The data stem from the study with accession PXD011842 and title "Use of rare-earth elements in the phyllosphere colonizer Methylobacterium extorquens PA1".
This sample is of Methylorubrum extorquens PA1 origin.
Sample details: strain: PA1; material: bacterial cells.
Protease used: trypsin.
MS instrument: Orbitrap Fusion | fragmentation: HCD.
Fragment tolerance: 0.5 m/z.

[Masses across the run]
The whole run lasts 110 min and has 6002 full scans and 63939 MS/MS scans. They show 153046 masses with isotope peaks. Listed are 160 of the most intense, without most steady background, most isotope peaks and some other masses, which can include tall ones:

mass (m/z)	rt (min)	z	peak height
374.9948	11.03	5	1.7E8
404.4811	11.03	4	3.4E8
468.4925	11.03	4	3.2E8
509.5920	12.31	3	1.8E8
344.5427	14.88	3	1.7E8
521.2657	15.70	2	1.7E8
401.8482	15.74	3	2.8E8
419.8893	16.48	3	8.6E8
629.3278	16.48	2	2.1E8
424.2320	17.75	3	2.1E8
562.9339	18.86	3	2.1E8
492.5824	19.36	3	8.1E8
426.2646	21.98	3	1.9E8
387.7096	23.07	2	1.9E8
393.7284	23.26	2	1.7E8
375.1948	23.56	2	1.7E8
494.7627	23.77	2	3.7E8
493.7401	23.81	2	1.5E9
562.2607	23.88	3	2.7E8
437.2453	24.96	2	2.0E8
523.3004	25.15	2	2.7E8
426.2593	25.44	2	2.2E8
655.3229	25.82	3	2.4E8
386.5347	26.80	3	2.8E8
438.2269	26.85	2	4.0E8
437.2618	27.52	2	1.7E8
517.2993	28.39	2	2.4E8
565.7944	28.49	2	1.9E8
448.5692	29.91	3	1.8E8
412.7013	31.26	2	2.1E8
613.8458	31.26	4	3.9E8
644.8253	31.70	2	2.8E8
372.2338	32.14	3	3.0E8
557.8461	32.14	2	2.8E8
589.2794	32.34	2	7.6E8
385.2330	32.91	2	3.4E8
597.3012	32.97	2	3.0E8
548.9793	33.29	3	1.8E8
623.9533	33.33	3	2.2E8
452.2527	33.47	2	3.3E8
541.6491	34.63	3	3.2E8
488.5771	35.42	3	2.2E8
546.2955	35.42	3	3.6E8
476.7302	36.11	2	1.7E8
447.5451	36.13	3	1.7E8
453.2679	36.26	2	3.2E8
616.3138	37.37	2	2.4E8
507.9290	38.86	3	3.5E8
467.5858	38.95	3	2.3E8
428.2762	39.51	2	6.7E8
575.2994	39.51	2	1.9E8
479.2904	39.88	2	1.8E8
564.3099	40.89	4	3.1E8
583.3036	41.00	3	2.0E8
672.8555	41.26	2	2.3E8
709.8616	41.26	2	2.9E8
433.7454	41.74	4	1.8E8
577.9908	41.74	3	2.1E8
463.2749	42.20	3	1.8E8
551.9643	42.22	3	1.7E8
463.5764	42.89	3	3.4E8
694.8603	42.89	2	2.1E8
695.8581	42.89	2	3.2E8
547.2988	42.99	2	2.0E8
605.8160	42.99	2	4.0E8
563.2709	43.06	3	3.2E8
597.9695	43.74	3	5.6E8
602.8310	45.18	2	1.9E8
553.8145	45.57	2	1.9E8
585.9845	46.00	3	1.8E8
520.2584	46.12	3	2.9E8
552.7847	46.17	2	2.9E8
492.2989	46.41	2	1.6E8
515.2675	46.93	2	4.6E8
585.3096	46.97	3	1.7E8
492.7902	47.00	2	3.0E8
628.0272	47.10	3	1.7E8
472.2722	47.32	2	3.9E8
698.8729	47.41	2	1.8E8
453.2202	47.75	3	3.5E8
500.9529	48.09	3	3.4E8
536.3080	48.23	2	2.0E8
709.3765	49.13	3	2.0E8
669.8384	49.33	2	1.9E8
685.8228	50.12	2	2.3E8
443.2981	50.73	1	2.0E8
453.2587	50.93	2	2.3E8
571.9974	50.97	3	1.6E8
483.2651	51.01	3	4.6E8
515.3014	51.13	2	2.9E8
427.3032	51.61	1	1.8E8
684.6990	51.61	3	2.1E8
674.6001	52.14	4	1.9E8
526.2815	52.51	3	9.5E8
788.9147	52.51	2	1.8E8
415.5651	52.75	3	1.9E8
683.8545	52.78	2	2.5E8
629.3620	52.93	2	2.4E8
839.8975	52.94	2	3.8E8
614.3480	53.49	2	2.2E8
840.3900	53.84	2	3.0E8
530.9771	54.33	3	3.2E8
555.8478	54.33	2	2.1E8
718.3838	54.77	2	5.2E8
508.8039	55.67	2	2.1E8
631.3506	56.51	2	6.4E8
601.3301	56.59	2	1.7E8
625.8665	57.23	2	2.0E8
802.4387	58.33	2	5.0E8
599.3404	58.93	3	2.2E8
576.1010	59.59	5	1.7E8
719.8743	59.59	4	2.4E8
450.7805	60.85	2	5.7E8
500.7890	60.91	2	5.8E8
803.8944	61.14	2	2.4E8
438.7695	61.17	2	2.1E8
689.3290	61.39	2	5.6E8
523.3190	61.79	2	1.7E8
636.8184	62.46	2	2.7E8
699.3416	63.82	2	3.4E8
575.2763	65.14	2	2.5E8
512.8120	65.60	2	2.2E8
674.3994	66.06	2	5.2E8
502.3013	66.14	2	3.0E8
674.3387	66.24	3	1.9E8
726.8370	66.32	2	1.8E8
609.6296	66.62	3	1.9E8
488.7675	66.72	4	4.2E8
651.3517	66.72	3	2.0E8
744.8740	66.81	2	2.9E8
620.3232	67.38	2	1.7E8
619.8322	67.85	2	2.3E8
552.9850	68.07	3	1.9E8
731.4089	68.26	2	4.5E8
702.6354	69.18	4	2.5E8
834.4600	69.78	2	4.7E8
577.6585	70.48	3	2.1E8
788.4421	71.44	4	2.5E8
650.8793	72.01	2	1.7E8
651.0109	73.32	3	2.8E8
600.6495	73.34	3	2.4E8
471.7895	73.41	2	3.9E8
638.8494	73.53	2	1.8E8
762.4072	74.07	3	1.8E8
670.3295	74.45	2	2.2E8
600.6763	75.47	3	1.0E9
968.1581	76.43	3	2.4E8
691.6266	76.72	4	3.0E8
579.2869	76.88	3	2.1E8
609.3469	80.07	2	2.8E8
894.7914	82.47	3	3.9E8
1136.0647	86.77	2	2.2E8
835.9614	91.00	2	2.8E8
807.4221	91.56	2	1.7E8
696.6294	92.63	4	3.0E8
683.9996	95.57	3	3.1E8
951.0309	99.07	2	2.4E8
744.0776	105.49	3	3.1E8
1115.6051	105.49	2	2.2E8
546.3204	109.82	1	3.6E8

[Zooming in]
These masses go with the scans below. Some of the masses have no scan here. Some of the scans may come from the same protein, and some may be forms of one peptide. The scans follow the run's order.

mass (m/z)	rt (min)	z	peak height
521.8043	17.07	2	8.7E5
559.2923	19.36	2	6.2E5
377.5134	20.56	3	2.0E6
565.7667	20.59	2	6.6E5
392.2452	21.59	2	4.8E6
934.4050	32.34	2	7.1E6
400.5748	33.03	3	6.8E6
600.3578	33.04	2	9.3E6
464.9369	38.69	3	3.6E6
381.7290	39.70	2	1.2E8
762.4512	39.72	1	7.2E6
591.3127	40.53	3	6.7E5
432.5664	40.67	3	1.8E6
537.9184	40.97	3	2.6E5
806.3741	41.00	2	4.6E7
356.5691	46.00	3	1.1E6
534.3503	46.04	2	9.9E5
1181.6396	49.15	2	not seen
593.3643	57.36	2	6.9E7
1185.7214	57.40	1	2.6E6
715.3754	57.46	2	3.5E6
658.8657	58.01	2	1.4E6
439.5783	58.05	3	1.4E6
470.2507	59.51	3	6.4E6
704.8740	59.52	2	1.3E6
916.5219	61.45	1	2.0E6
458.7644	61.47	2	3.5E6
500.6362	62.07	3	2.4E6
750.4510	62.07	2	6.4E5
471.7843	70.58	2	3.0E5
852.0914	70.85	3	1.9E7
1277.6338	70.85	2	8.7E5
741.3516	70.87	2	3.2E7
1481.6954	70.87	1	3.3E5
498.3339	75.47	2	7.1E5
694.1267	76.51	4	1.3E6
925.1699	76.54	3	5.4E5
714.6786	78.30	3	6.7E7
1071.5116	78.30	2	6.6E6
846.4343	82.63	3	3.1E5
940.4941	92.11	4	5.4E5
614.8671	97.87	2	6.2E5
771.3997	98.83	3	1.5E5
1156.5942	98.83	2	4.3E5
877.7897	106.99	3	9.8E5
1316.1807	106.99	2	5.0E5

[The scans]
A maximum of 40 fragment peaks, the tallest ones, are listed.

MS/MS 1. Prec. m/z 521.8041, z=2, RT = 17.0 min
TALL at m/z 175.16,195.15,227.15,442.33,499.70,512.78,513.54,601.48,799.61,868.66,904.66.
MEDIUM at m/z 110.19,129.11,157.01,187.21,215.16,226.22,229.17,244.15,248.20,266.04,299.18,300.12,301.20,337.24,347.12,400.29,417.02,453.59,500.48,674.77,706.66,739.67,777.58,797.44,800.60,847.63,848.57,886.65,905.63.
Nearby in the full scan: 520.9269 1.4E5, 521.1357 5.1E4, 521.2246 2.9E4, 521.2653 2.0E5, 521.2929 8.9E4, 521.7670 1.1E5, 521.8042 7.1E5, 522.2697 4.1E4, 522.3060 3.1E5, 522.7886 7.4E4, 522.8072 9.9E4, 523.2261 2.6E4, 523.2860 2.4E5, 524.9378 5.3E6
Marked peaks: 175.16 is y1, 226.22 is b2-H2O, 227.15 is b2-NH3, 244.15 is b2, 301.20 is y5++, 400.29 is y7++, 442.33 is b4, 512.78 is prec-H2O++, 601.48 is y5, 739.67 is b7, 799.61 is y7, 800.60 is y7 13C, 868.66 is b8
ID: SRPTVVVER (75%); else anything else (25%)
Source protein: Uncharacterized protein (KEC54_04290, A0A1P8QK64, Methylorubrum extorquens), if the peptide is right

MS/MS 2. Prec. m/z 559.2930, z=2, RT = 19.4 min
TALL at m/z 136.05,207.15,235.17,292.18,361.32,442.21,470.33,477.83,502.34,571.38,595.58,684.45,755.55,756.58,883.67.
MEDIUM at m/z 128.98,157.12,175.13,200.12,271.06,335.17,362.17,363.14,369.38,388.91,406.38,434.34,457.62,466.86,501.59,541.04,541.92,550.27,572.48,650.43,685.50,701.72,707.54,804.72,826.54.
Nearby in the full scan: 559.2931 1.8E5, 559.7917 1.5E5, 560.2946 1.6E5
Marked peaks: 157.12 is y1-H2O, 175.13 is y1, 207.15 is a2, 235.17 is b2, 292.18 is b3, 335.17 is a4, 434.34 is b5, 442.21 is y9++, 470.33 is y4, 477.83 is y10++, 550.27 is prec-H2O++, 571.38 is y5, 572.48 is y5 13C, 684.45 is y6, 685.50 is y6 13C, 755.55 is y7, 756.58 is y7 13C, 826.54 is y8, 883.67 is y9
ID: YAGAALTSAHR (99%)
Source protein: histidine kinase (TK0001_6009, A0A2N9AZ41, Methylorubrum extorquens)

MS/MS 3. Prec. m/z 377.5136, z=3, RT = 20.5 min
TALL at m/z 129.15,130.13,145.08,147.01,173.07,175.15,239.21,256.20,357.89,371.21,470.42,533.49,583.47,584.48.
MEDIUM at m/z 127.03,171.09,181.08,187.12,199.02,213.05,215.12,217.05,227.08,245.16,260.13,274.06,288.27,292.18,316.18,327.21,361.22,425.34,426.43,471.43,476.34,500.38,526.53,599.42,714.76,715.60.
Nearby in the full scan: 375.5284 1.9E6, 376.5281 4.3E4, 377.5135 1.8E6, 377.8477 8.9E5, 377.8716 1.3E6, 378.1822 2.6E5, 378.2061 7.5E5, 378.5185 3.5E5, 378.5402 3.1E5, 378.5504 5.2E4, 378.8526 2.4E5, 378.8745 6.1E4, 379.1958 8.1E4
Marked peaks: 145.08 is a2, 173.07 is b2, 175.15 is y1, 239.21 is y6+++, 288.27 is y2, 292.18 is y5++, 357.89 is y6++, 425.34 is y3, 583.47 is y5
ID: TAEDMGTHLR (99%)
Source protein: Probable septum site-determining protein MinC (minC, A0AAX3WMT2, Methylorubrum extorquens)

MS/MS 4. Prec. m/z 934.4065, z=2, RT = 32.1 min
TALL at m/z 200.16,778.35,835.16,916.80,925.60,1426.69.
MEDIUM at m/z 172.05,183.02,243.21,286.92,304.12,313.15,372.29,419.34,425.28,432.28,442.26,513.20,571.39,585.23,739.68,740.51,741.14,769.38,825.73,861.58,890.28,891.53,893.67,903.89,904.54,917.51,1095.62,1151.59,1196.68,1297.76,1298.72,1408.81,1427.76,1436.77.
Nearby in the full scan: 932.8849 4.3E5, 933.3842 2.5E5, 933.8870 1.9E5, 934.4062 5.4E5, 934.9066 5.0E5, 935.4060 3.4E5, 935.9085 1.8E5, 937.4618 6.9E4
Marked peaks: no ion series assigned
ID: no reliable match

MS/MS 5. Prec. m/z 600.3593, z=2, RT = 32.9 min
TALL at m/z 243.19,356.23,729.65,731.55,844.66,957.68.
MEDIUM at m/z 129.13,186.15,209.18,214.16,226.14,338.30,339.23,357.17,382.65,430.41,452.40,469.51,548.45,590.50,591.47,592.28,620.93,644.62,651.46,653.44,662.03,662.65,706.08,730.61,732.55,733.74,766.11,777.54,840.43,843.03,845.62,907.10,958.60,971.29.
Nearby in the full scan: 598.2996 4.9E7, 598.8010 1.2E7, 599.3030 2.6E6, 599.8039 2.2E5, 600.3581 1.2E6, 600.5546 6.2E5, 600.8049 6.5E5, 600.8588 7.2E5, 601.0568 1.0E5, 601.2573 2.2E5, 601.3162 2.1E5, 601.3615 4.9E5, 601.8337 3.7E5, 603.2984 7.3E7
Marked peaks: 226.14 is b2-NH3, 243.19 is b2, 338.30 is b3-H2O, 356.23 is b3, 357.17 is b3 13C, 430.41 is y4, 452.40 is b4-NH3, 469.51 is b4, 591.47 is prec-H2O++, 644.62 is y6, 731.55 is y7, 732.55 is y7 13C, 844.66 is y8, 845.62 is y8 13C, 957.68 is y9, 958.60 is y9 13C
ID: NKIISTIPTGR (99%)
Source protein: Acetoacetyl-CoA reductase (phbB, A0A1S1P0X8, Methylorubrum extorquens)

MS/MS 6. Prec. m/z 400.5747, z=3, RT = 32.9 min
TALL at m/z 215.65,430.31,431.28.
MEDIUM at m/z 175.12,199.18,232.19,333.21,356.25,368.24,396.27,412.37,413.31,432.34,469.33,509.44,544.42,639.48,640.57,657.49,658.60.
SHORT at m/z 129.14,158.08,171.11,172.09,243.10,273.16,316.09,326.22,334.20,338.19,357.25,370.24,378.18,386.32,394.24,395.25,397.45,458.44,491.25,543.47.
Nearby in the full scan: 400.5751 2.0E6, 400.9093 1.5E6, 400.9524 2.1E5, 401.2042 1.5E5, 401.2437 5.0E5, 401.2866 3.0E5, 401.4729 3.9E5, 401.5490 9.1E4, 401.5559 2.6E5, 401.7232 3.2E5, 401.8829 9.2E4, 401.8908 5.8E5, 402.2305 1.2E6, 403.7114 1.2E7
The same neutral mass as scan 5, at another charge and at about the same time. Recurring here: that scan's b2, b3, b4 and y4.
Marked peaks: 175.12 is y1, 215.65 is y4++, 232.19 is y2, 243.10 is b2, 333.21 is y3, 356.25 is b3, 430.31 is y4, 431.28 is y4 13C, 469.33 is b4, 657.49 is b6
ID: NKIISTIPTGR (99%)
Source protein: Acetoacetyl-CoA reductase (phbB, A0A1S1P0X8, Methylorubrum extorquens)

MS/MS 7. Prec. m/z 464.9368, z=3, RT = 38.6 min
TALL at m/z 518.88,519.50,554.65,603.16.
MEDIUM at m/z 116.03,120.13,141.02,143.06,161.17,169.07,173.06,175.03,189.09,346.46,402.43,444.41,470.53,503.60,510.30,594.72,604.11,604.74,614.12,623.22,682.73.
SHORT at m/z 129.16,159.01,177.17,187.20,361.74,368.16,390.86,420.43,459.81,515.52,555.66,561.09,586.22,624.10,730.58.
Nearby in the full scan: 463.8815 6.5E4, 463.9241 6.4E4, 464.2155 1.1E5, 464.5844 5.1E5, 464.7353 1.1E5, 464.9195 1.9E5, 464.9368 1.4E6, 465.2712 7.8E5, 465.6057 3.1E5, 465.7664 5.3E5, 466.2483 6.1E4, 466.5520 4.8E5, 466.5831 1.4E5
Marked peaks: 161.17 is a2, 175.03 is y1, 189.09 is b2, 346.46 is y9+++, 402.43 is y11+++, 470.53 is y8++, 510.30 is y9-NH3++ or y9-H2O++, 518.88 is y9++, 554.65 is y10++, 603.16 is y11++
ID: TSPAPTRPSLPLR (99%)
Source protein: Probable septum site-determining protein MinC (minC, A0AAX3WMT2, Methylorubrum extorquens)

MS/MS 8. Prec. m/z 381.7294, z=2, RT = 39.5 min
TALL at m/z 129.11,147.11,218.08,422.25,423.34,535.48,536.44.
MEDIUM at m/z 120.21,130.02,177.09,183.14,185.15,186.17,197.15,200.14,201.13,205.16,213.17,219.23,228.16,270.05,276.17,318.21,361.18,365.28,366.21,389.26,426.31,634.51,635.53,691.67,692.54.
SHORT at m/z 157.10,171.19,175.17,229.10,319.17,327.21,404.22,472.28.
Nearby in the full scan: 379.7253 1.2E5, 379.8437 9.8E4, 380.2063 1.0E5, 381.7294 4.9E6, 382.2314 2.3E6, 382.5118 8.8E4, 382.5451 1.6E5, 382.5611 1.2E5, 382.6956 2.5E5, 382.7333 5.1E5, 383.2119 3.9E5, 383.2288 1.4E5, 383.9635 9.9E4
Marked peaks: 120.21 is imm. F, 129.11 is b2, 147.11 is y1, 200.14 is a3 or y2-H2O, 218.08 is y2, 228.16 is b3, 365.28 is y3, 366.21 is y3 13C, 404.22 is y4-H2O, 422.25 is y4, 423.34 is y4 13C, 535.48 is y5, 536.44 is y5 13C, 634.51 is y6
ID: AGVIGFAK (99%)
Source protein: Acetoacetyl-CoA reductase (phbB, A0A1S1P0X8, Methylorubrum extorquens)

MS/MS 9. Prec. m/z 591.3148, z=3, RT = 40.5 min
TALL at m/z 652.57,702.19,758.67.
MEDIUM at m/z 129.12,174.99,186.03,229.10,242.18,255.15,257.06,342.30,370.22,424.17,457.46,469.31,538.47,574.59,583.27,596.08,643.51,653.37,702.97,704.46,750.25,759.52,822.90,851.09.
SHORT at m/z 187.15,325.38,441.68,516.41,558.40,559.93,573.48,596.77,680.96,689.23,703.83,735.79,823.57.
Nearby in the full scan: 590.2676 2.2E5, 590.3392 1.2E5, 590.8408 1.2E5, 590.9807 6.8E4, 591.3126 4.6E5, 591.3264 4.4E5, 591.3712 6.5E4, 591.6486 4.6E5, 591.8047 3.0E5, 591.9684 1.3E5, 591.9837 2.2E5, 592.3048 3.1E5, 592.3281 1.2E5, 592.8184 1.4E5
Marked peaks: 129.12 is b2, 174.99 is y1, 186.03 is b3, 229.10 is a4, 257.06 is b4, 370.22 is b5, 469.31 is b6, 538.47 is y9++, 583.27 is b12-H2O++, 596.08 is y10++, 643.51 is y11-H2O++, 652.57 is y11++, 702.19 is y12++, 758.67 is y13++, 822.90 is y15++, 851.09 is y16++
ID: AGGAIVIDNSRESVVER (99%)
Source protein: Glutathione-dependent formaldehyde dehydrogenase (BK022_12755, A0A1S1P5N7, Methylorubrum extorquens)

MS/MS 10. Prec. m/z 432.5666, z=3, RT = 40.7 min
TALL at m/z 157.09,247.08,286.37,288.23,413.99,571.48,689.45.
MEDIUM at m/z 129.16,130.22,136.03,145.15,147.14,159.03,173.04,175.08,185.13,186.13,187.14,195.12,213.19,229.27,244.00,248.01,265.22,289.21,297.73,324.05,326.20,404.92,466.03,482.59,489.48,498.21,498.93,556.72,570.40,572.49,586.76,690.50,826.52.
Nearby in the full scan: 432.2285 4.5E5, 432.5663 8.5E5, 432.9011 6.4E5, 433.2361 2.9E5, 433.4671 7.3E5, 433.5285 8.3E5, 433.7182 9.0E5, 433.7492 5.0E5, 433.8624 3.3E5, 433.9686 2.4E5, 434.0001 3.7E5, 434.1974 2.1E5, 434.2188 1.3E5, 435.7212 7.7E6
Marked peaks: 157.09 is a2 or y1-H2O, 159.03 is imm. W, 175.08 is y1, 185.13 is b2, 288.23 is y2, 413.99 is y7++, 556.72 is y9++, 689.45 is y6, 826.52 is y7
ID: ALVWHGTQDIR (95%)
Source protein: Glutathione-dependent formaldehyde dehydrogenase (BK022_12755, A0A1S1P5N7, Methylorubrum extorquens)

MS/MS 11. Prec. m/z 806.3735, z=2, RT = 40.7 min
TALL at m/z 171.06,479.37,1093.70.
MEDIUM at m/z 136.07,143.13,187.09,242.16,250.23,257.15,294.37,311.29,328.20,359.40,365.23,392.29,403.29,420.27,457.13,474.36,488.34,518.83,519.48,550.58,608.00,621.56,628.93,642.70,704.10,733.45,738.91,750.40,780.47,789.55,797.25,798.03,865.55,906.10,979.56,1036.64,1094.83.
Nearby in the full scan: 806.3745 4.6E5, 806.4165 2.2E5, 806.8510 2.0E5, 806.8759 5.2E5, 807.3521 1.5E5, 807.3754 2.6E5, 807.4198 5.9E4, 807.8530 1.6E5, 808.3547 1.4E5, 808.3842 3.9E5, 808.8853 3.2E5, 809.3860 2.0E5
Marked peaks: 136.07 is imm. Y, 143.13 is a2, 171.06 is b2, 242.16 is b3, 294.37 is y2, 328.20 is a4, 365.23 is y3, 479.37 is y4, 518.83 is y10++, 519.48 is b5, 550.58 is y5, 621.56 is y6, 628.93 is y12++, 733.45 is y7-NH3, 750.40 is y7, 865.55 is y8, 979.56 is y9, 1036.64 is y10, 1093.70 is y11, 1094.83 is y11 13C
ID: VAANYGGNDEAANAFK (99%)
Source protein: Acetoacetyl-CoA reductase (phbB, A0A1S1P0X8, Methylorubrum extorquens)

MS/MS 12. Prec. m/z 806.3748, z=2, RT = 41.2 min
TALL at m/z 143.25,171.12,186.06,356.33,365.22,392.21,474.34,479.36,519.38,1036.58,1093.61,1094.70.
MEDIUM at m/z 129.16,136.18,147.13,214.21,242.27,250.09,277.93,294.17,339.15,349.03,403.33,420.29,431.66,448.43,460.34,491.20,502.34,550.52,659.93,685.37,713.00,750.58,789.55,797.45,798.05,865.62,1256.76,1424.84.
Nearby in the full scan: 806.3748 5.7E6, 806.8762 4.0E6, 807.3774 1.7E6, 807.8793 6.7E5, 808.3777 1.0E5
Same precursor as scan 11 and at about the same time. The peaks in common include scan 11's y2, y3, y4, y5, y7, y8, y10 and y11.
Marked peaks: 129.16 is y1-H2O, 136.18 is imm. Y, 143.25 is a2, 147.13 is y1, 171.12 is b2, 214.21 is a3, 242.27 is b3, 294.17 is y2, 339.15 is b4-NH3, 356.33 is b4, 365.22 is y3, 479.36 is y4, 491.20 is a5, 502.34 is b5-NH3, 519.38 is b5, 550.52 is y5, 750.58 is y7, 797.45 is prec-H2O++, 865.62 is y8, 1036.58 is y10, 1093.61 is y11, 1094.70 is y11 13C, 1256.76 is y12, 1424.84 is y14-NH3
ID: VAANYGGNDEAANAFK (99%)
Source protein: Acetoacetyl-CoA reductase (phbB, A0A1S1P0X8, Methylorubrum extorquens)

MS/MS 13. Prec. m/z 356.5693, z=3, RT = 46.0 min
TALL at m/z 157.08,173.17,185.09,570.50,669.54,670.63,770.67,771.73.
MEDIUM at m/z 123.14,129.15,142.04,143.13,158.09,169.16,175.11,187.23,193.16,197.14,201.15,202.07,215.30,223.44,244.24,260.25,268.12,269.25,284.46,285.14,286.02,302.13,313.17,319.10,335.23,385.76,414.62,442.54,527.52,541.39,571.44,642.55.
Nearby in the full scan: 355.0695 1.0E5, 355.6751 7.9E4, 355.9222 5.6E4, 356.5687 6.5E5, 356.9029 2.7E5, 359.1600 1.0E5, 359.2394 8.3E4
Marked peaks: 129.15 is y1-H2O, 157.08 is a2, 185.09 is b2, 244.24 is y2, 286.02 is y5++, 335.23 is y6++, 385.76 is y7++, 442.54 is y8++, 570.50 is y5, 571.44 is y5 13C, 669.54 is y6, 770.67 is y7
ID: LALTVGRLPK (99%)
Source protein: Propionyl-CoA synthetase (prpE, A0A1S1P268, Methylorubrum extorquens)

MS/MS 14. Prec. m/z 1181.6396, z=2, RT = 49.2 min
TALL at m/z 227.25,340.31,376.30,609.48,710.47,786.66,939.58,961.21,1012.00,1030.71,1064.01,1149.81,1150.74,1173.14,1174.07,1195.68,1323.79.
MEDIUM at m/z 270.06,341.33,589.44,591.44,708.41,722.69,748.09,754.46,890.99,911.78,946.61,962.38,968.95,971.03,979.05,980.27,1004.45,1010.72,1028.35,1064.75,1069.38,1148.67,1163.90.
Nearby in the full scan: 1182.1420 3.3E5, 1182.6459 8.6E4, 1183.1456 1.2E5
Marked peaks: 227.25 is b2, 340.31 is b3, 376.30 is y4, 589.44 is y12-H2O++, 609.48 is b6-H2O, 722.69 is b7-H2O, 754.46 is y7, 911.78 is b9, 939.58 is y9, 946.61 is y19-H2O++, 1010.72 is y10, 1012.00 is y20++, 1149.81 is b11-H2O, 1150.74 is b11-H2O 13C, 1195.68 is y12, 1323.79 is y13
ID: IIIISSINGQKGQAGQTNYSAAK (90%)
Source protein: Acetoacetyl-CoA reductase (phbB, A0A1S1P0X8, Methylorubrum extorquens)

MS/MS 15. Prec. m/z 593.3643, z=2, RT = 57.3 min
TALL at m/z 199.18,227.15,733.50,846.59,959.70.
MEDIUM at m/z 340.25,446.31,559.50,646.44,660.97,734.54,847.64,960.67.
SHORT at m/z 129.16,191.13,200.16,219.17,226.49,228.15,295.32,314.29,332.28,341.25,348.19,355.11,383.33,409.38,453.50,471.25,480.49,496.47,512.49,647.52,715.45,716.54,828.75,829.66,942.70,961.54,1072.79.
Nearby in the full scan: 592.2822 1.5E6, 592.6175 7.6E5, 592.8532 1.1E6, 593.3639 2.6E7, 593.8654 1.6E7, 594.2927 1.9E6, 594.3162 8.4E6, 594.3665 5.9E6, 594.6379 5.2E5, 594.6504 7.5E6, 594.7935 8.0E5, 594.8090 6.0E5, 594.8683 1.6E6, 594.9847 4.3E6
Marked peaks: 129.16 is y1-H2O, 199.18 is a2, 227.15 is b2, 314.29 is y3-H2O, 332.28 is y3, 340.25 is b3, 446.31 is y4, 453.50 is b4, 512.49 is a5, 559.50 is y5, 646.44 is y6, 647.52 is y6 13C, 715.45 is y7-H2O, 716.54 is y7-NH3, 733.50 is y7, 734.54 is y7 13C, 846.59 is y8, 847.64 is y8 13C, 942.70 is y9-NH3, 959.70 is y9, 960.67 is y9 13C, 1072.79 is y10
ID: IIIISSINGQK (99%)
Source protein: Acetoacetyl-CoA reductase (phbB, A0A1S1P0X8, Methylorubrum extorquens)

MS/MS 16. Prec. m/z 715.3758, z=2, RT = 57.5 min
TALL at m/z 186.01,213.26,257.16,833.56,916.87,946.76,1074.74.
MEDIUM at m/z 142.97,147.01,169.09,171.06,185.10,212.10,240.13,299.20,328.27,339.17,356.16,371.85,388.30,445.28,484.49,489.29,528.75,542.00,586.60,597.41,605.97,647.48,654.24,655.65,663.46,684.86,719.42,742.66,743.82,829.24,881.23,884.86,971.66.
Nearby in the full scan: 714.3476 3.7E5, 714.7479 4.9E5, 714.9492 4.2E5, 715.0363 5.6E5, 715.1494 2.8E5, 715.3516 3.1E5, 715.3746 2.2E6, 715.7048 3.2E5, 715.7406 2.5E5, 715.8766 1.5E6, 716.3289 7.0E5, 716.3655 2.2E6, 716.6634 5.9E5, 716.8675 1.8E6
Marked peaks: 147.01 is y1, 169.09 is b2-NH3, 186.01 is b2, 240.13 is b3-NH3, 257.16 is b3, 328.27 is a4, 339.17 is b4-NH3, 356.16 is b4, 388.30 is y4, 445.28 is y5, 484.49 is b5, 597.41 is b6, 647.48 is y7, 833.56 is y8, 946.76 is y9, 1074.74 is y10
ID: GQAVQIWSDGGAIK (99%)
Source protein: Probable septum site-determining protein MinC (minC, A0AAX3WMT2, Methylorubrum extorquens)

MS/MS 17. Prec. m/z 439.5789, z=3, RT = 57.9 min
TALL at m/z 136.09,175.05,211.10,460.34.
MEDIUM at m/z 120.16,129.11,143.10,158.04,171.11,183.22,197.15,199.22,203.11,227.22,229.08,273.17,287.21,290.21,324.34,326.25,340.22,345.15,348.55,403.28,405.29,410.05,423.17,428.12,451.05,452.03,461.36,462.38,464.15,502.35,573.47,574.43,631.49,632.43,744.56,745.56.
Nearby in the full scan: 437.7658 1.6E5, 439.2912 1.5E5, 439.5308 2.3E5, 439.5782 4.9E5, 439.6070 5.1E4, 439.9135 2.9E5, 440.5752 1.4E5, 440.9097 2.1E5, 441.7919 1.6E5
Marked peaks: 120.16 is imm. F, 175.05 is y1, 203.11 is b3++, 273.17 is y2-NH3, 287.21 is y5++, 290.21 is y2, 403.28 is y3, 405.29 is b3, 460.34 is y4, 461.36 is y4 13C, 502.35 is b4, 573.47 is y5, 574.43 is y5 13C, 631.49 is b5, 632.43 is b5 13C, 744.56 is b6, 745.56 is b6 13C
ID: KFEPELLGIDR (99%)
Source protein: Probable septum site-determining protein MinC (minC, A0AAX3WMT2, Methylorubrum extorquens)

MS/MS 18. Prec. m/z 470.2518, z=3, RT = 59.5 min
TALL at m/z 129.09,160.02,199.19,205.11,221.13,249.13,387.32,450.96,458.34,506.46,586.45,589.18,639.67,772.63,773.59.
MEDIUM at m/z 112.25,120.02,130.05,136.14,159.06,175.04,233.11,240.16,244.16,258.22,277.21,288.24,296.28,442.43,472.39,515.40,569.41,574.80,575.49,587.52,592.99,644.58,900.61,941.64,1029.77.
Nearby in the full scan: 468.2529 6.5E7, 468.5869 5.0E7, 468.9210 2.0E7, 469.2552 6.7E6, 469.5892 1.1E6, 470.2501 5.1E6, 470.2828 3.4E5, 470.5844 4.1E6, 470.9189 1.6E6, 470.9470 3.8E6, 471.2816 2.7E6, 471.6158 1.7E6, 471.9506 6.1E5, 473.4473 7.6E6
Marked peaks: 120.02 is imm. F, 159.06 is imm. W, 175.04 is y1, 205.11 is a2, 233.11 is b2, 288.24 is y2, 387.32 is y3, 450.96 is y7++, 458.34 is y4, 515.40 is y8++, 569.41 is y5-NH3, 586.45 is y5, 587.52 is y5 13C, 589.18 is y9++, 639.67 is y10++, 772.63 is y6, 773.59 is y6 13C, 900.61 is y7, 1029.77 is y8
ID: MTFEKWQAVIR (99%)
Source protein: Acetoacetyl-CoA reductase (phbB, A0A1S1P0X8, Methylorubrum extorquens)

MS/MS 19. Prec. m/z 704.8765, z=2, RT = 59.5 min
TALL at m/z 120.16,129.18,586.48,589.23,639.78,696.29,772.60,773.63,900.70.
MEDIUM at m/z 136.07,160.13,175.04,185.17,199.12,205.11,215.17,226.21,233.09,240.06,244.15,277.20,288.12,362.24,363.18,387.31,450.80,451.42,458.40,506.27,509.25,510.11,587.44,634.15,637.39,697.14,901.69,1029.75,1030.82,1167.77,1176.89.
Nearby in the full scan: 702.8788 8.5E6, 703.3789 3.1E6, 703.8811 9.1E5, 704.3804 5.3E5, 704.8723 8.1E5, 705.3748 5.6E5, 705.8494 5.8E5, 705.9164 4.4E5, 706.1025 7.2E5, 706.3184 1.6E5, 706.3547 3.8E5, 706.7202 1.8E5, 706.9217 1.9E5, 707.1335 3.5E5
Same neutral mass as scan 18, at another charge and at about the same time. Recurring here: that scan's y4, y5, y6, y7, y7++, y8, y9++ and y10++.
Marked peaks: 120.16 is imm. F, 175.04 is y1, 205.11 is a2, 215.17 is b2-H2O, 233.09 is b2, 288.12 is y2, 362.24 is b3-H2O, 387.31 is y3, 450.80 is y7++, 458.40 is y4, 509.25 is b4, 510.11 is b4 13C, 586.48 is y5, 587.44 is y5 13C, 589.23 is y9++, 637.39 is b5, 639.78 is y10++, 696.29 is prec-H2O++, 772.60 is y6, 773.63 is y6 13C, 900.70 is y7, 901.69 is y7 13C, 1029.75 is y8, 1176.89 is y9
ID: MTFEKWQAVIR (99%)
Source protein: Acetoacetyl-CoA reductase (phbB, A0A1S1P0X8, Methylorubrum extorquens)

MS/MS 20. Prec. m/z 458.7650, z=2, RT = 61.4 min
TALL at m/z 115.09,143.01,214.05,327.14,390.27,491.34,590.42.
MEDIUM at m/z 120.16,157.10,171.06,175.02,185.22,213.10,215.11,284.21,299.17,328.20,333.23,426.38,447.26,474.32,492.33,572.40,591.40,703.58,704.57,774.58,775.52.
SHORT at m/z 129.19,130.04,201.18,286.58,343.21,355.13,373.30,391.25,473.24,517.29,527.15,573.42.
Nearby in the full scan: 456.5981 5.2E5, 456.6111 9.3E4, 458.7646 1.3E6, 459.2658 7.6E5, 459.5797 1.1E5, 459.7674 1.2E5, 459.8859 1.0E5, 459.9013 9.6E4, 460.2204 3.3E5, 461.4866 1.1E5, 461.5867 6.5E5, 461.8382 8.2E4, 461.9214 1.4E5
Marked peaks: 115.09 is a1, 143.01 is b1, 157.10 is y1-H2O, 175.02 is y1, 214.05 is b2, 299.17 is a3, 327.14 is b3, 333.23 is y3, 373.30 is y4-NH3, 390.27 is y4, 391.25 is y4 13C, 426.38 is b4, 473.24 is y5-H2O, 474.32 is y5-NH3, 491.34 is y5, 492.33 is y5 13C, 572.40 is y6-H2O, 590.42 is y6, 591.40 is y6 13C, 703.58 is y7, 704.57 is y7 13C, 774.58 is y8, 775.52 is y8 13C
ID: [Carbamyl]-VALVTGGTR (90%)
Source protein: Acetoacetyl-CoA reductase (phbB, A0A1S1P0X8, Methylorubrum extorquens)

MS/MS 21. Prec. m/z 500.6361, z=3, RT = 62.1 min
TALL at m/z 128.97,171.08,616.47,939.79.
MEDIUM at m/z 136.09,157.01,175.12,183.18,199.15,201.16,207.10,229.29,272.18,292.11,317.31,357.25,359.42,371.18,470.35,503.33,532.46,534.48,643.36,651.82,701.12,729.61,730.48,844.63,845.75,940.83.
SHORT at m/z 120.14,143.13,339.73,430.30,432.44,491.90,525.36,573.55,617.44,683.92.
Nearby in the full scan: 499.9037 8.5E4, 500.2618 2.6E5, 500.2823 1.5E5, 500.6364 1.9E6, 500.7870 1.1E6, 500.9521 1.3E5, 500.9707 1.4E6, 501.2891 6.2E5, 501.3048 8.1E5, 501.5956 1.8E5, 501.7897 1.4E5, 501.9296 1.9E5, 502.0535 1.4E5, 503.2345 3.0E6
Marked peaks: 136.09 is imm. Y, 171.08 is a2, 175.12 is y1, 199.15 is b2, 229.29 is y2-NH3, 359.42 is y3, 430.30 is y4, 470.35 is y9++, 534.48 is y10++, 616.47 is y6, 617.44 is y6 13C, 651.82 is y12++, 701.12 is y13++, 729.61 is y7, 730.48 is y7 13C, 939.79 is y9, 940.83 is y9 13C
ID: VVAYKPLLDAAIAR (99%)
Source protein: Propionyl-CoA synthetase (prpE, A0A1S1P268, Methylorubrum extorquens)

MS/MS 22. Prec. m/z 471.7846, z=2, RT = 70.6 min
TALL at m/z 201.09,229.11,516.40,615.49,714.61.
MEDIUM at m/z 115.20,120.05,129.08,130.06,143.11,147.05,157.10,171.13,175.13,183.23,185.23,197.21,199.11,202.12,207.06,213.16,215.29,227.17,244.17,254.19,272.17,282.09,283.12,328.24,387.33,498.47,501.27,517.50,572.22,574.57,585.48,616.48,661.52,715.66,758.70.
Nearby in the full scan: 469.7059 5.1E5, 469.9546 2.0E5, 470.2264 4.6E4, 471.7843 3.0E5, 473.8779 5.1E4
Marked peaks: 157.10 is y1-H2O, 175.13 is y1, 201.09 is a2, 229.11 is b2, 328.24 is b3, 387.33 is y3, 498.47 is y4-H2O, 516.40 is y4, 517.50 is y4 13C, 615.49 is y5, 616.48 is y5 13C, 714.61 is y6, 715.66 is y6 13C
ID: DLVVEVLR (99%)
Source protein: histidine kinase (TK0001_6009, A0A2N9AZ41, Methylorubrum extorquens)

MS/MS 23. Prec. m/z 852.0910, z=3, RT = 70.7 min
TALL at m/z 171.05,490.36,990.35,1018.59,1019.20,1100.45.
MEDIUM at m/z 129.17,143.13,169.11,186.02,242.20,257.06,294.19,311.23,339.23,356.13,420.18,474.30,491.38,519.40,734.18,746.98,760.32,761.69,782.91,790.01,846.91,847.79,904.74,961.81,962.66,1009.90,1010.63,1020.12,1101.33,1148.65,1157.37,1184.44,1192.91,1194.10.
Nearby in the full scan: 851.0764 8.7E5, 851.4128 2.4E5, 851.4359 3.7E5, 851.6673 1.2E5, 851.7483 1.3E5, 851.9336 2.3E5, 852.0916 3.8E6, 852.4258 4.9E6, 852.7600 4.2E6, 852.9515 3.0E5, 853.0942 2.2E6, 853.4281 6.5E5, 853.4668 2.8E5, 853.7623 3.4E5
Relative to scan 12, this peptide measures about 942.52 Da heavier. Shared peaks include that scan's b2, b3, b4, b5 and y2.
Marked peaks: 129.17 is y1-H2O, 143.13 is a2, 171.05 is b2, 242.20 is b3, 294.19 is y2, 339.23 is b4-NH3, 356.13 is b4, 490.36 is y4, 519.40 is b5, 746.98 is y14++, 761.69 is y7, 782.91 is y15++, 846.91 is y16++, 904.74 is y17++, 961.81 is y18++ or y9, 990.35 is y19++, 1018.59 is y20++, 1100.45 is y21++, 1157.37 is y22++, 1184.44 is y23-NH3++, 1192.91 is y23++
ID: VAANYGGNDEAANAFKAETGIPVFK (99%)
Source protein: Acetoacetyl-CoA reductase (phbB, A0A1S1P0X8, Methylorubrum extorquens)

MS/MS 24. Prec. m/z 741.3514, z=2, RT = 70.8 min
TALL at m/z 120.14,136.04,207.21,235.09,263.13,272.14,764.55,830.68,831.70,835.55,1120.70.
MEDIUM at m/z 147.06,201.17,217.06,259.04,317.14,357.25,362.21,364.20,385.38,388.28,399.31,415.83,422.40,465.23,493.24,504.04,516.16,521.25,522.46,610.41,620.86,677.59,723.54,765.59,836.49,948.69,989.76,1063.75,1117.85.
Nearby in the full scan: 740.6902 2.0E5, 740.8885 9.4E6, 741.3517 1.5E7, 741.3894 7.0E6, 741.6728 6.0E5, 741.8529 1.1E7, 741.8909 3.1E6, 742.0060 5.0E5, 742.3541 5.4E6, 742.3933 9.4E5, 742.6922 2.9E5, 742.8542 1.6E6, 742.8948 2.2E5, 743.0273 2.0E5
Marked peaks: 147.06 is y1, 235.09 is a2, 263.13 is b2, 317.14 is y3, 362.21 is b3, 388.28 is y4, 516.16 is b5-H2O, 610.41 is y12++, 677.59 is y6, 764.55 is y7, 765.59 is y7 13C, 835.55 is y8, 836.49 is y8 13C, 948.69 is y9, 1063.75 is y10, 1120.70 is y11
ID: FDVGDLASC[Carbamidomethyl]EAGIK (99%)
Source protein: Acetoacetyl-CoA reductase (phbB, A0A1S1P0X8, Methylorubrum extorquens)

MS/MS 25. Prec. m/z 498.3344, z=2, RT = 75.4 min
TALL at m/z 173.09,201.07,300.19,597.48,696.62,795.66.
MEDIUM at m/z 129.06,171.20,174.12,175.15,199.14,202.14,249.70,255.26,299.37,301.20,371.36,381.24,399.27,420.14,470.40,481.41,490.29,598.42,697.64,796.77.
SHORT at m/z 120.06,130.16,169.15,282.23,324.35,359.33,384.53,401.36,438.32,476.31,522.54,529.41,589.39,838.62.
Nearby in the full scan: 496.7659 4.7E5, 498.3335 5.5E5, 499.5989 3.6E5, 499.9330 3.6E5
Marked peaks: 173.09 is a2, 175.15 is y1, 201.07 is b2, 249.70 is y4++, 282.23 is b3-H2O, 299.37 is y5++, 300.19 is b3, 371.36 is a4, 381.24 is b4-H2O, 399.27 is b4, 401.36 is y3, 470.40 is a5, 481.41 is y4-NH3, 597.48 is y5, 598.42 is y5 13C, 696.62 is y6, 697.64 is y6 13C, 795.66 is y7, 796.77 is y7 13C
ID: SLVVVPLIR (99%)
Source protein: histidine kinase (TK0001_6009, A0A2N9AZ41, Methylorubrum extorquens)

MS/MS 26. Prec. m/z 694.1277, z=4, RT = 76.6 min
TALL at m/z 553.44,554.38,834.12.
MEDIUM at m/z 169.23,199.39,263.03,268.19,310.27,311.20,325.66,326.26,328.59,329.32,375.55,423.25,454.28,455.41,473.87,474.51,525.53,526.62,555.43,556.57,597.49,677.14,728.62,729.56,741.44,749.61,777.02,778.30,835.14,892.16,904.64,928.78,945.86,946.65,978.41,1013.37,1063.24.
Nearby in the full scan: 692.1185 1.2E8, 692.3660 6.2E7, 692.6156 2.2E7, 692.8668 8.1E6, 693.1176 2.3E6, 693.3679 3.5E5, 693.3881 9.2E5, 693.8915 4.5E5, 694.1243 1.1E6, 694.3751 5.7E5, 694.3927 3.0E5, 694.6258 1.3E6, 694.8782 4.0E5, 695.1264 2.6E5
Marked peaks: 329.32 is a3, 375.55 is b7++, 454.28 is b4, 553.44 is b5, 554.38 is b5 13C, 749.61 is b7, 834.12 is y15++, 904.64 is y9, 1013.37 is y19++
ID: RAEPVPVAATDPLYILYTSGTTGRPK (90%)
Source protein: Propionyl-CoA synthetase (prpE, A0A1S1P268, Methylorubrum extorquens)

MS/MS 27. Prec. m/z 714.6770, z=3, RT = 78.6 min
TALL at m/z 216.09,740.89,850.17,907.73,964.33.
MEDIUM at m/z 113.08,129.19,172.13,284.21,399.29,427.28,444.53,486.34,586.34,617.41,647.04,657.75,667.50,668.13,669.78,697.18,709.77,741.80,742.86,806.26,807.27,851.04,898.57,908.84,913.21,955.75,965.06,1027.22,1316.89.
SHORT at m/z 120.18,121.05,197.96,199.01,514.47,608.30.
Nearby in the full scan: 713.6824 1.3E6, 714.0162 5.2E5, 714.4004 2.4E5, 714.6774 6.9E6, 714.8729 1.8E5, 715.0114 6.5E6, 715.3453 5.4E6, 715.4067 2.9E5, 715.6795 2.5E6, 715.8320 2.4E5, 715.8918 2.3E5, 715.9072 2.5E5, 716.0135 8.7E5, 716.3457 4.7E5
Marked peaks: 120.18 is imm. F, 197.96 is b2-H2O, 199.01 is b2-NH3, 216.09 is b2, 427.28 is b4-NH3, 486.34 is y8++, 586.34 is b10++, 667.50 is y11++, 740.89 is y12++, 806.26 is y13++, 850.17 is y14++, 898.57 is y15-H2O++, 907.73 is y15++, 964.33 is y16++
ID: TNLDSMFTC[Carbamidomethyl]TRPLIEGMR (90%)
Source protein: Acetoacetyl-CoA reductase (phbB, A0A1S1P0X8, Methylorubrum extorquens)

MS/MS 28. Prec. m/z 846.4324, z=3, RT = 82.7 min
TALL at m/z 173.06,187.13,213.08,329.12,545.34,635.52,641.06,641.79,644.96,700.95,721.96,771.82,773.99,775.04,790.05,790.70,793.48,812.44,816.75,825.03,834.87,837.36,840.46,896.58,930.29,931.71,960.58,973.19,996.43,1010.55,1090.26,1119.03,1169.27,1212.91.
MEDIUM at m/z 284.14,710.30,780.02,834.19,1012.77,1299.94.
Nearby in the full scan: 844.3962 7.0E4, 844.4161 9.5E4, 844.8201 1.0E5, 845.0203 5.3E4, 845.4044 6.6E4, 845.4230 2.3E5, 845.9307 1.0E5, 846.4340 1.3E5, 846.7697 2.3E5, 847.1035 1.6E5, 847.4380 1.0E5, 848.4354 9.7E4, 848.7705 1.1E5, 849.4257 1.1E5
Marked peaks: 173.06 is a2, 284.14 is b3-H2O, 710.30 is y13-H2O++ or y13-NH3++, 780.02 is y23+++, 790.05 is y15++, 840.46 is prec-H2O+++, 931.71 is y18++, 996.43 is y19++, 1090.26 is y21++, 1119.03 is y22++, 1169.27 is y23++, 1212.91 is y24++, 1299.94 is y12
ID: LSTGGMEAVLAAHPDVAEC[Carbamidomethyl]AVIGIR (90%)
Source protein: Propionyl-CoA synthetase (prpE, A0A1S1P268, Methylorubrum extorquens)

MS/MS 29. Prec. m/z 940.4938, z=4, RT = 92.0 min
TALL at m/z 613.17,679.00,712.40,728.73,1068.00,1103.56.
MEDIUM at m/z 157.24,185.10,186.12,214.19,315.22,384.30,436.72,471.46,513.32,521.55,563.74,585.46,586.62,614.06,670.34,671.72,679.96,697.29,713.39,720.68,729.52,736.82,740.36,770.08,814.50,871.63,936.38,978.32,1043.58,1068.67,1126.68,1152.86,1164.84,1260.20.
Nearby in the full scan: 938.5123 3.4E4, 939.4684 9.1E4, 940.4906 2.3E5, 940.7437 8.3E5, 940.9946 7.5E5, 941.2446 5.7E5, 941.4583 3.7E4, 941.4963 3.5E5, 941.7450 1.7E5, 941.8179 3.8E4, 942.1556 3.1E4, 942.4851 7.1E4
Marked peaks: 157.24 is a2, 185.10 is b2, 384.30 is b4, 513.32 is b5, 521.55 is y9++, 679.00 is b14++, 712.40 is y19+++, 728.73 is b15++, 740.36 is b8-H2O, 871.63 is y7, 936.38 is prec-H2O++++, 1068.00 is y19++, 1126.68 is b12-NH3, 1152.86 is y21++
ID: ALAQESASKGVTVNVVAPGYIATEMVMAVPEDIRNK (90%)
Source protein: Acetoacetyl-CoA reductase (phbB, A0A1S1P0X8, Methylorubrum extorquens)

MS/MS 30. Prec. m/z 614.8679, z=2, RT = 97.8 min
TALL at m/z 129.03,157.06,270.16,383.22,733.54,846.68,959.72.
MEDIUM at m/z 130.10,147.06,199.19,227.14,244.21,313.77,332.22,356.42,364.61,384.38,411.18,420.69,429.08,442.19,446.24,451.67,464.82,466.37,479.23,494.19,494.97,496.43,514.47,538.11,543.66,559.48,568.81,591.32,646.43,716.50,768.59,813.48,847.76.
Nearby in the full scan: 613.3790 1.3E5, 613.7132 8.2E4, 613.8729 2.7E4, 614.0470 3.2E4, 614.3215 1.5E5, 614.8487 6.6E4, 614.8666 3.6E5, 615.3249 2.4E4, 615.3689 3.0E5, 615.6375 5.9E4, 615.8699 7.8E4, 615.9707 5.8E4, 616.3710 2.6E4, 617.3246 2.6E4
Against scan 15, this peptide measures about 43.01 Da heavier. The peaks in common include scan 15's y3, y4, y5, y6, y7, y8 and y9. Moved by the same mass: that scan's b2 to 270.16, b3 to 383.22, b4 to 496.43.
Marked peaks: 129.03 is a1 or y1-H2O, 147.06 is y1, 157.06 is b1, 270.16 is b2, 332.22 is y3, 383.22 is b3, 384.38 is b3 13C, 446.24 is y4, 496.43 is b4, 559.48 is y5, 646.43 is y6, 716.50 is y7-NH3, 733.54 is y7, 846.68 is y8, 847.76 is y8 13C, 959.72 is y9
ID: [Carbamyl]-IIIISSINGQK (90%)
Source protein: Acetoacetyl-CoA reductase (phbB, A0A1S1P0X8, Methylorubrum extorquens)

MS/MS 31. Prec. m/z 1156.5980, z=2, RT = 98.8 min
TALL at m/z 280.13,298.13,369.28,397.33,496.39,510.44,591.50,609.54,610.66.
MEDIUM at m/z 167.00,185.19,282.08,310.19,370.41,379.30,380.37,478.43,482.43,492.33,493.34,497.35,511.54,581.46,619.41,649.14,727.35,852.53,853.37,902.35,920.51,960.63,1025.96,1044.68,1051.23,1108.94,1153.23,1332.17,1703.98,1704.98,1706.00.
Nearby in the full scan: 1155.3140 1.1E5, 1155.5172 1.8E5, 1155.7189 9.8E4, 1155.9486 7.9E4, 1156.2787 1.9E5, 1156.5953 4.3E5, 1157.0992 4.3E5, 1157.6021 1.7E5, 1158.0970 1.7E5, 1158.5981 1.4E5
Marked peaks: 185.19 is a2, 282.08 is a3, 310.19 is b3, 369.28 is a4, 379.30 is b4-H2O, 397.33 is b4, 482.43 is a5, 492.33 is b5-H2O, 493.34 is b5-H2O 13C, 510.44 is b5, 511.54 is b5 13C, 581.46 is a6, 591.50 is b6-H2O, 609.54 is b6, 610.66 is b6 13C, 852.53 is y15++, 902.35 is y16++, 960.63 is y8, 1025.96 is b10, 1703.98 is y15
ID: VLPSLVPTFAMPVEPEATEER (90%)
Source protein: Uncharacterized protein (Mchl_0081, B7L1E3, Methylorubrum extorquens)

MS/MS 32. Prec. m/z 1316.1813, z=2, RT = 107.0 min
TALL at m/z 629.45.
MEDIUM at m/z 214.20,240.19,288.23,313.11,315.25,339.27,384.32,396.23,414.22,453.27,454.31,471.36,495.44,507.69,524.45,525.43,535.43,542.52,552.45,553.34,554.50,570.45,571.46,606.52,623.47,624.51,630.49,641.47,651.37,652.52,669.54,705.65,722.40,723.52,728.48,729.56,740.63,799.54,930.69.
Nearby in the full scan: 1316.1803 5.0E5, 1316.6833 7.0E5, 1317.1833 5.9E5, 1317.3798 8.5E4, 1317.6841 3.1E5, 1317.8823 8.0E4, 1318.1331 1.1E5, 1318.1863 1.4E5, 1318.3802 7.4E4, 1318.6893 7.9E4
Marked peaks: 240.19 is b3-H2O, 288.23 is y2, 339.27 is b4-H2O, 453.27 is b5-H2O, 471.36 is b5, 542.52 is a6, 552.45 is b6-H2O, 570.45 is b6, 571.46 is b6 13C, 629.45 is y5, 630.49 is y5 13C, 641.47 is a7, 669.54 is b7, 723.52 is b8-NH3, 728.48 is y6, 729.56 is y6 13C, 740.63 is b8, 799.54 is y7, 930.69 is y8
ID: GVTVNVVAPGYIATEMVMAVPEDIR (90%)
Source protein: Acetoacetyl-CoA reductase (phbB, A0A1S1P0X8, Methylorubrum extorquens)

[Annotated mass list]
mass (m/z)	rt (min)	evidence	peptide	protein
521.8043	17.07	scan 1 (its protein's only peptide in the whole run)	SRPTVVVER (uncertain)	Uncharacterized protein (A0A1P8QK64), if the peptide is right (rests on one peptide)
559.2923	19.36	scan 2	YAGAALTSAHR	histidine kinase (A0A2N9AZ41)
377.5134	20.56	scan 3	TAEDMGTHLR	minC
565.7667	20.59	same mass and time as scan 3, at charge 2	TAEDMGTHLR	minC
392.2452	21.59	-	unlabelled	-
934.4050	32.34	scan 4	unlabelled	-
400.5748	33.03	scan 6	NKIISTIPTGR	phbB
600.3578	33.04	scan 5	NKIISTIPTGR	phbB
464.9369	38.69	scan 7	TSPAPTRPSLPLR	minC
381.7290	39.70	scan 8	AGVIGFAK	phbB
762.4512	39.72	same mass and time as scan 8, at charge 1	AGVIGFAK	phbB
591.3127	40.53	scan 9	AGGAIVIDNSRESVVER	Glutathione-dependent formaldehyde dehydrogenase (A0A1S1P5N7)
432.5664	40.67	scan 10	ALVWHGTQDIR	Glutathione-dependent formaldehyde dehydrogenase (A0A1S1P5N7)
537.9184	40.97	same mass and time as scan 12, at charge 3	VAANYGGNDEAANAFK	phbB
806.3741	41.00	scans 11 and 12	VAANYGGNDEAANAFK	phbB
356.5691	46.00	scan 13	LALTVGRLPK	prpE
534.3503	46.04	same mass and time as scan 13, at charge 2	LALTVGRLPK	prpE
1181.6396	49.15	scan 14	IIIISSINGQKGQAGQTNYSAAK	phbB
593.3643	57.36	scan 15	IIIISSINGQK	phbB
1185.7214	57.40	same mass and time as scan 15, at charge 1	IIIISSINGQK	phbB
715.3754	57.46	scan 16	GQAVQIWSDGGAIK	minC
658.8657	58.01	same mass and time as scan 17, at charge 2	KFEPELLGIDR	minC
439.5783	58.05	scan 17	KFEPELLGIDR	minC
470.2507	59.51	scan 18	MTFEKWQAVIR	phbB
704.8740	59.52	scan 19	MTFEKWQAVIR	phbB
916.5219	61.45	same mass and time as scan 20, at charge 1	[Carbamyl]-VALVTGGTR	phbB
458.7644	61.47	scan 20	[Carbamyl]-VALVTGGTR	phbB
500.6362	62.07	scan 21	VVAYKPLLDAAIAR	prpE
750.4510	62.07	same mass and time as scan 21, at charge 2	VVAYKPLLDAAIAR	prpE
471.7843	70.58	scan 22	DLVVEVLR	histidine kinase (A0A2N9AZ41)
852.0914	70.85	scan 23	VAANYGGNDEAANAFKAETGIPVFK	phbB
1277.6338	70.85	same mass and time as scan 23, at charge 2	VAANYGGNDEAANAFKAETGIPVFK	phbB
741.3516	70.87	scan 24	FDVGDLASC[Carbamidomethyl]EAGIK	phbB
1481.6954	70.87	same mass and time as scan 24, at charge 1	FDVGDLASC[Carbamidomethyl]EAGIK	phbB
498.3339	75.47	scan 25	SLVVVPLIR	histidine kinase (A0A2N9AZ41)
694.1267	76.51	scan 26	RAEPVPVAATDPLYILYTSGTTGRPK	prpE
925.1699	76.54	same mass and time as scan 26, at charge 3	RAEPVPVAATDPLYILYTSGTTGRPK	prpE
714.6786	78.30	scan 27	TNLDSMFTC[Carbamidomethyl]TRPLIEGMR	phbB
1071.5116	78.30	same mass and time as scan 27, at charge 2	TNLDSMFTC[Carbamidomethyl]TRPLIEGMR	phbB
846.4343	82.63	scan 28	LSTGGMEAVLAAHPDVAEC[Carbamidomethyl]AVIGIR	prpE
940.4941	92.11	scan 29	ALAQESASKGVTVNVVAPGYIATEMVMAVPEDIRNK	phbB
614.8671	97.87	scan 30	[Carbamyl]-IIIISSINGQK	phbB
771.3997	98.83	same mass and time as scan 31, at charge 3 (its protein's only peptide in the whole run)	VLPSLVPTFAMPVEPEATEER	Uncharacterized protein (B7L1E3) (rests on one peptide)
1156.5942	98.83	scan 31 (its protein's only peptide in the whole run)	VLPSLVPTFAMPVEPEATEER	Uncharacterized protein (B7L1E3) (rests on one peptide)
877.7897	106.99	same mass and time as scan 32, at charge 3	GVTVNVVAPGYIATEMVMAVPEDIR	phbB
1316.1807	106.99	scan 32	GVTVNVVAPGYIATEMVMAVPEDIR	phbB

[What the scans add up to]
- Scans 2, 22 and 25: 3 peptides of histidine kinase (TK0001_6009, A0A2N9AZ41, Methylorubrum extorquens). These scans cover residues 541-549, 893-903 and 1119-1126 of its 1225 residues.
- Scans 3, 7, 16 and 17: 4 peptides of Probable septum site-determining protein MinC (minC, A0AAX3WMT2, Methylorubrum extorquens). These scans cover residues 2-14, 186-196 and 200-223 of its 228 residues.
- Scans 5, 6, 8, 11, 12, 14, 15, 18, 19, 20, 23, 24, 27, 29, 30 and 32: 12 peptides of Acetoacetyl-CoA reductase (phbB, A0A1S1P0X8, Methylorubrum extorquens). These scans cover residues 6-14, 31-69, 96-124 and 131-206 of its 242 residues.
- Scans 9 and 10: 2 peptides of Glutathione-dependent formaldehyde dehydrogenase (BK022_12755, A0A1S1P5N7, Methylorubrum extorquens). These scans cover residues 3-13 and 229-245 of its 390 residues.
- Scans 13, 21, 26 and 28: 4 peptides of Propionyl-CoA synthetase (prpE, A0A1S1P268, Methylorubrum extorquens). These scans cover residues 182-195, 236-261, 519-543 and 588-597 of its 643 residues.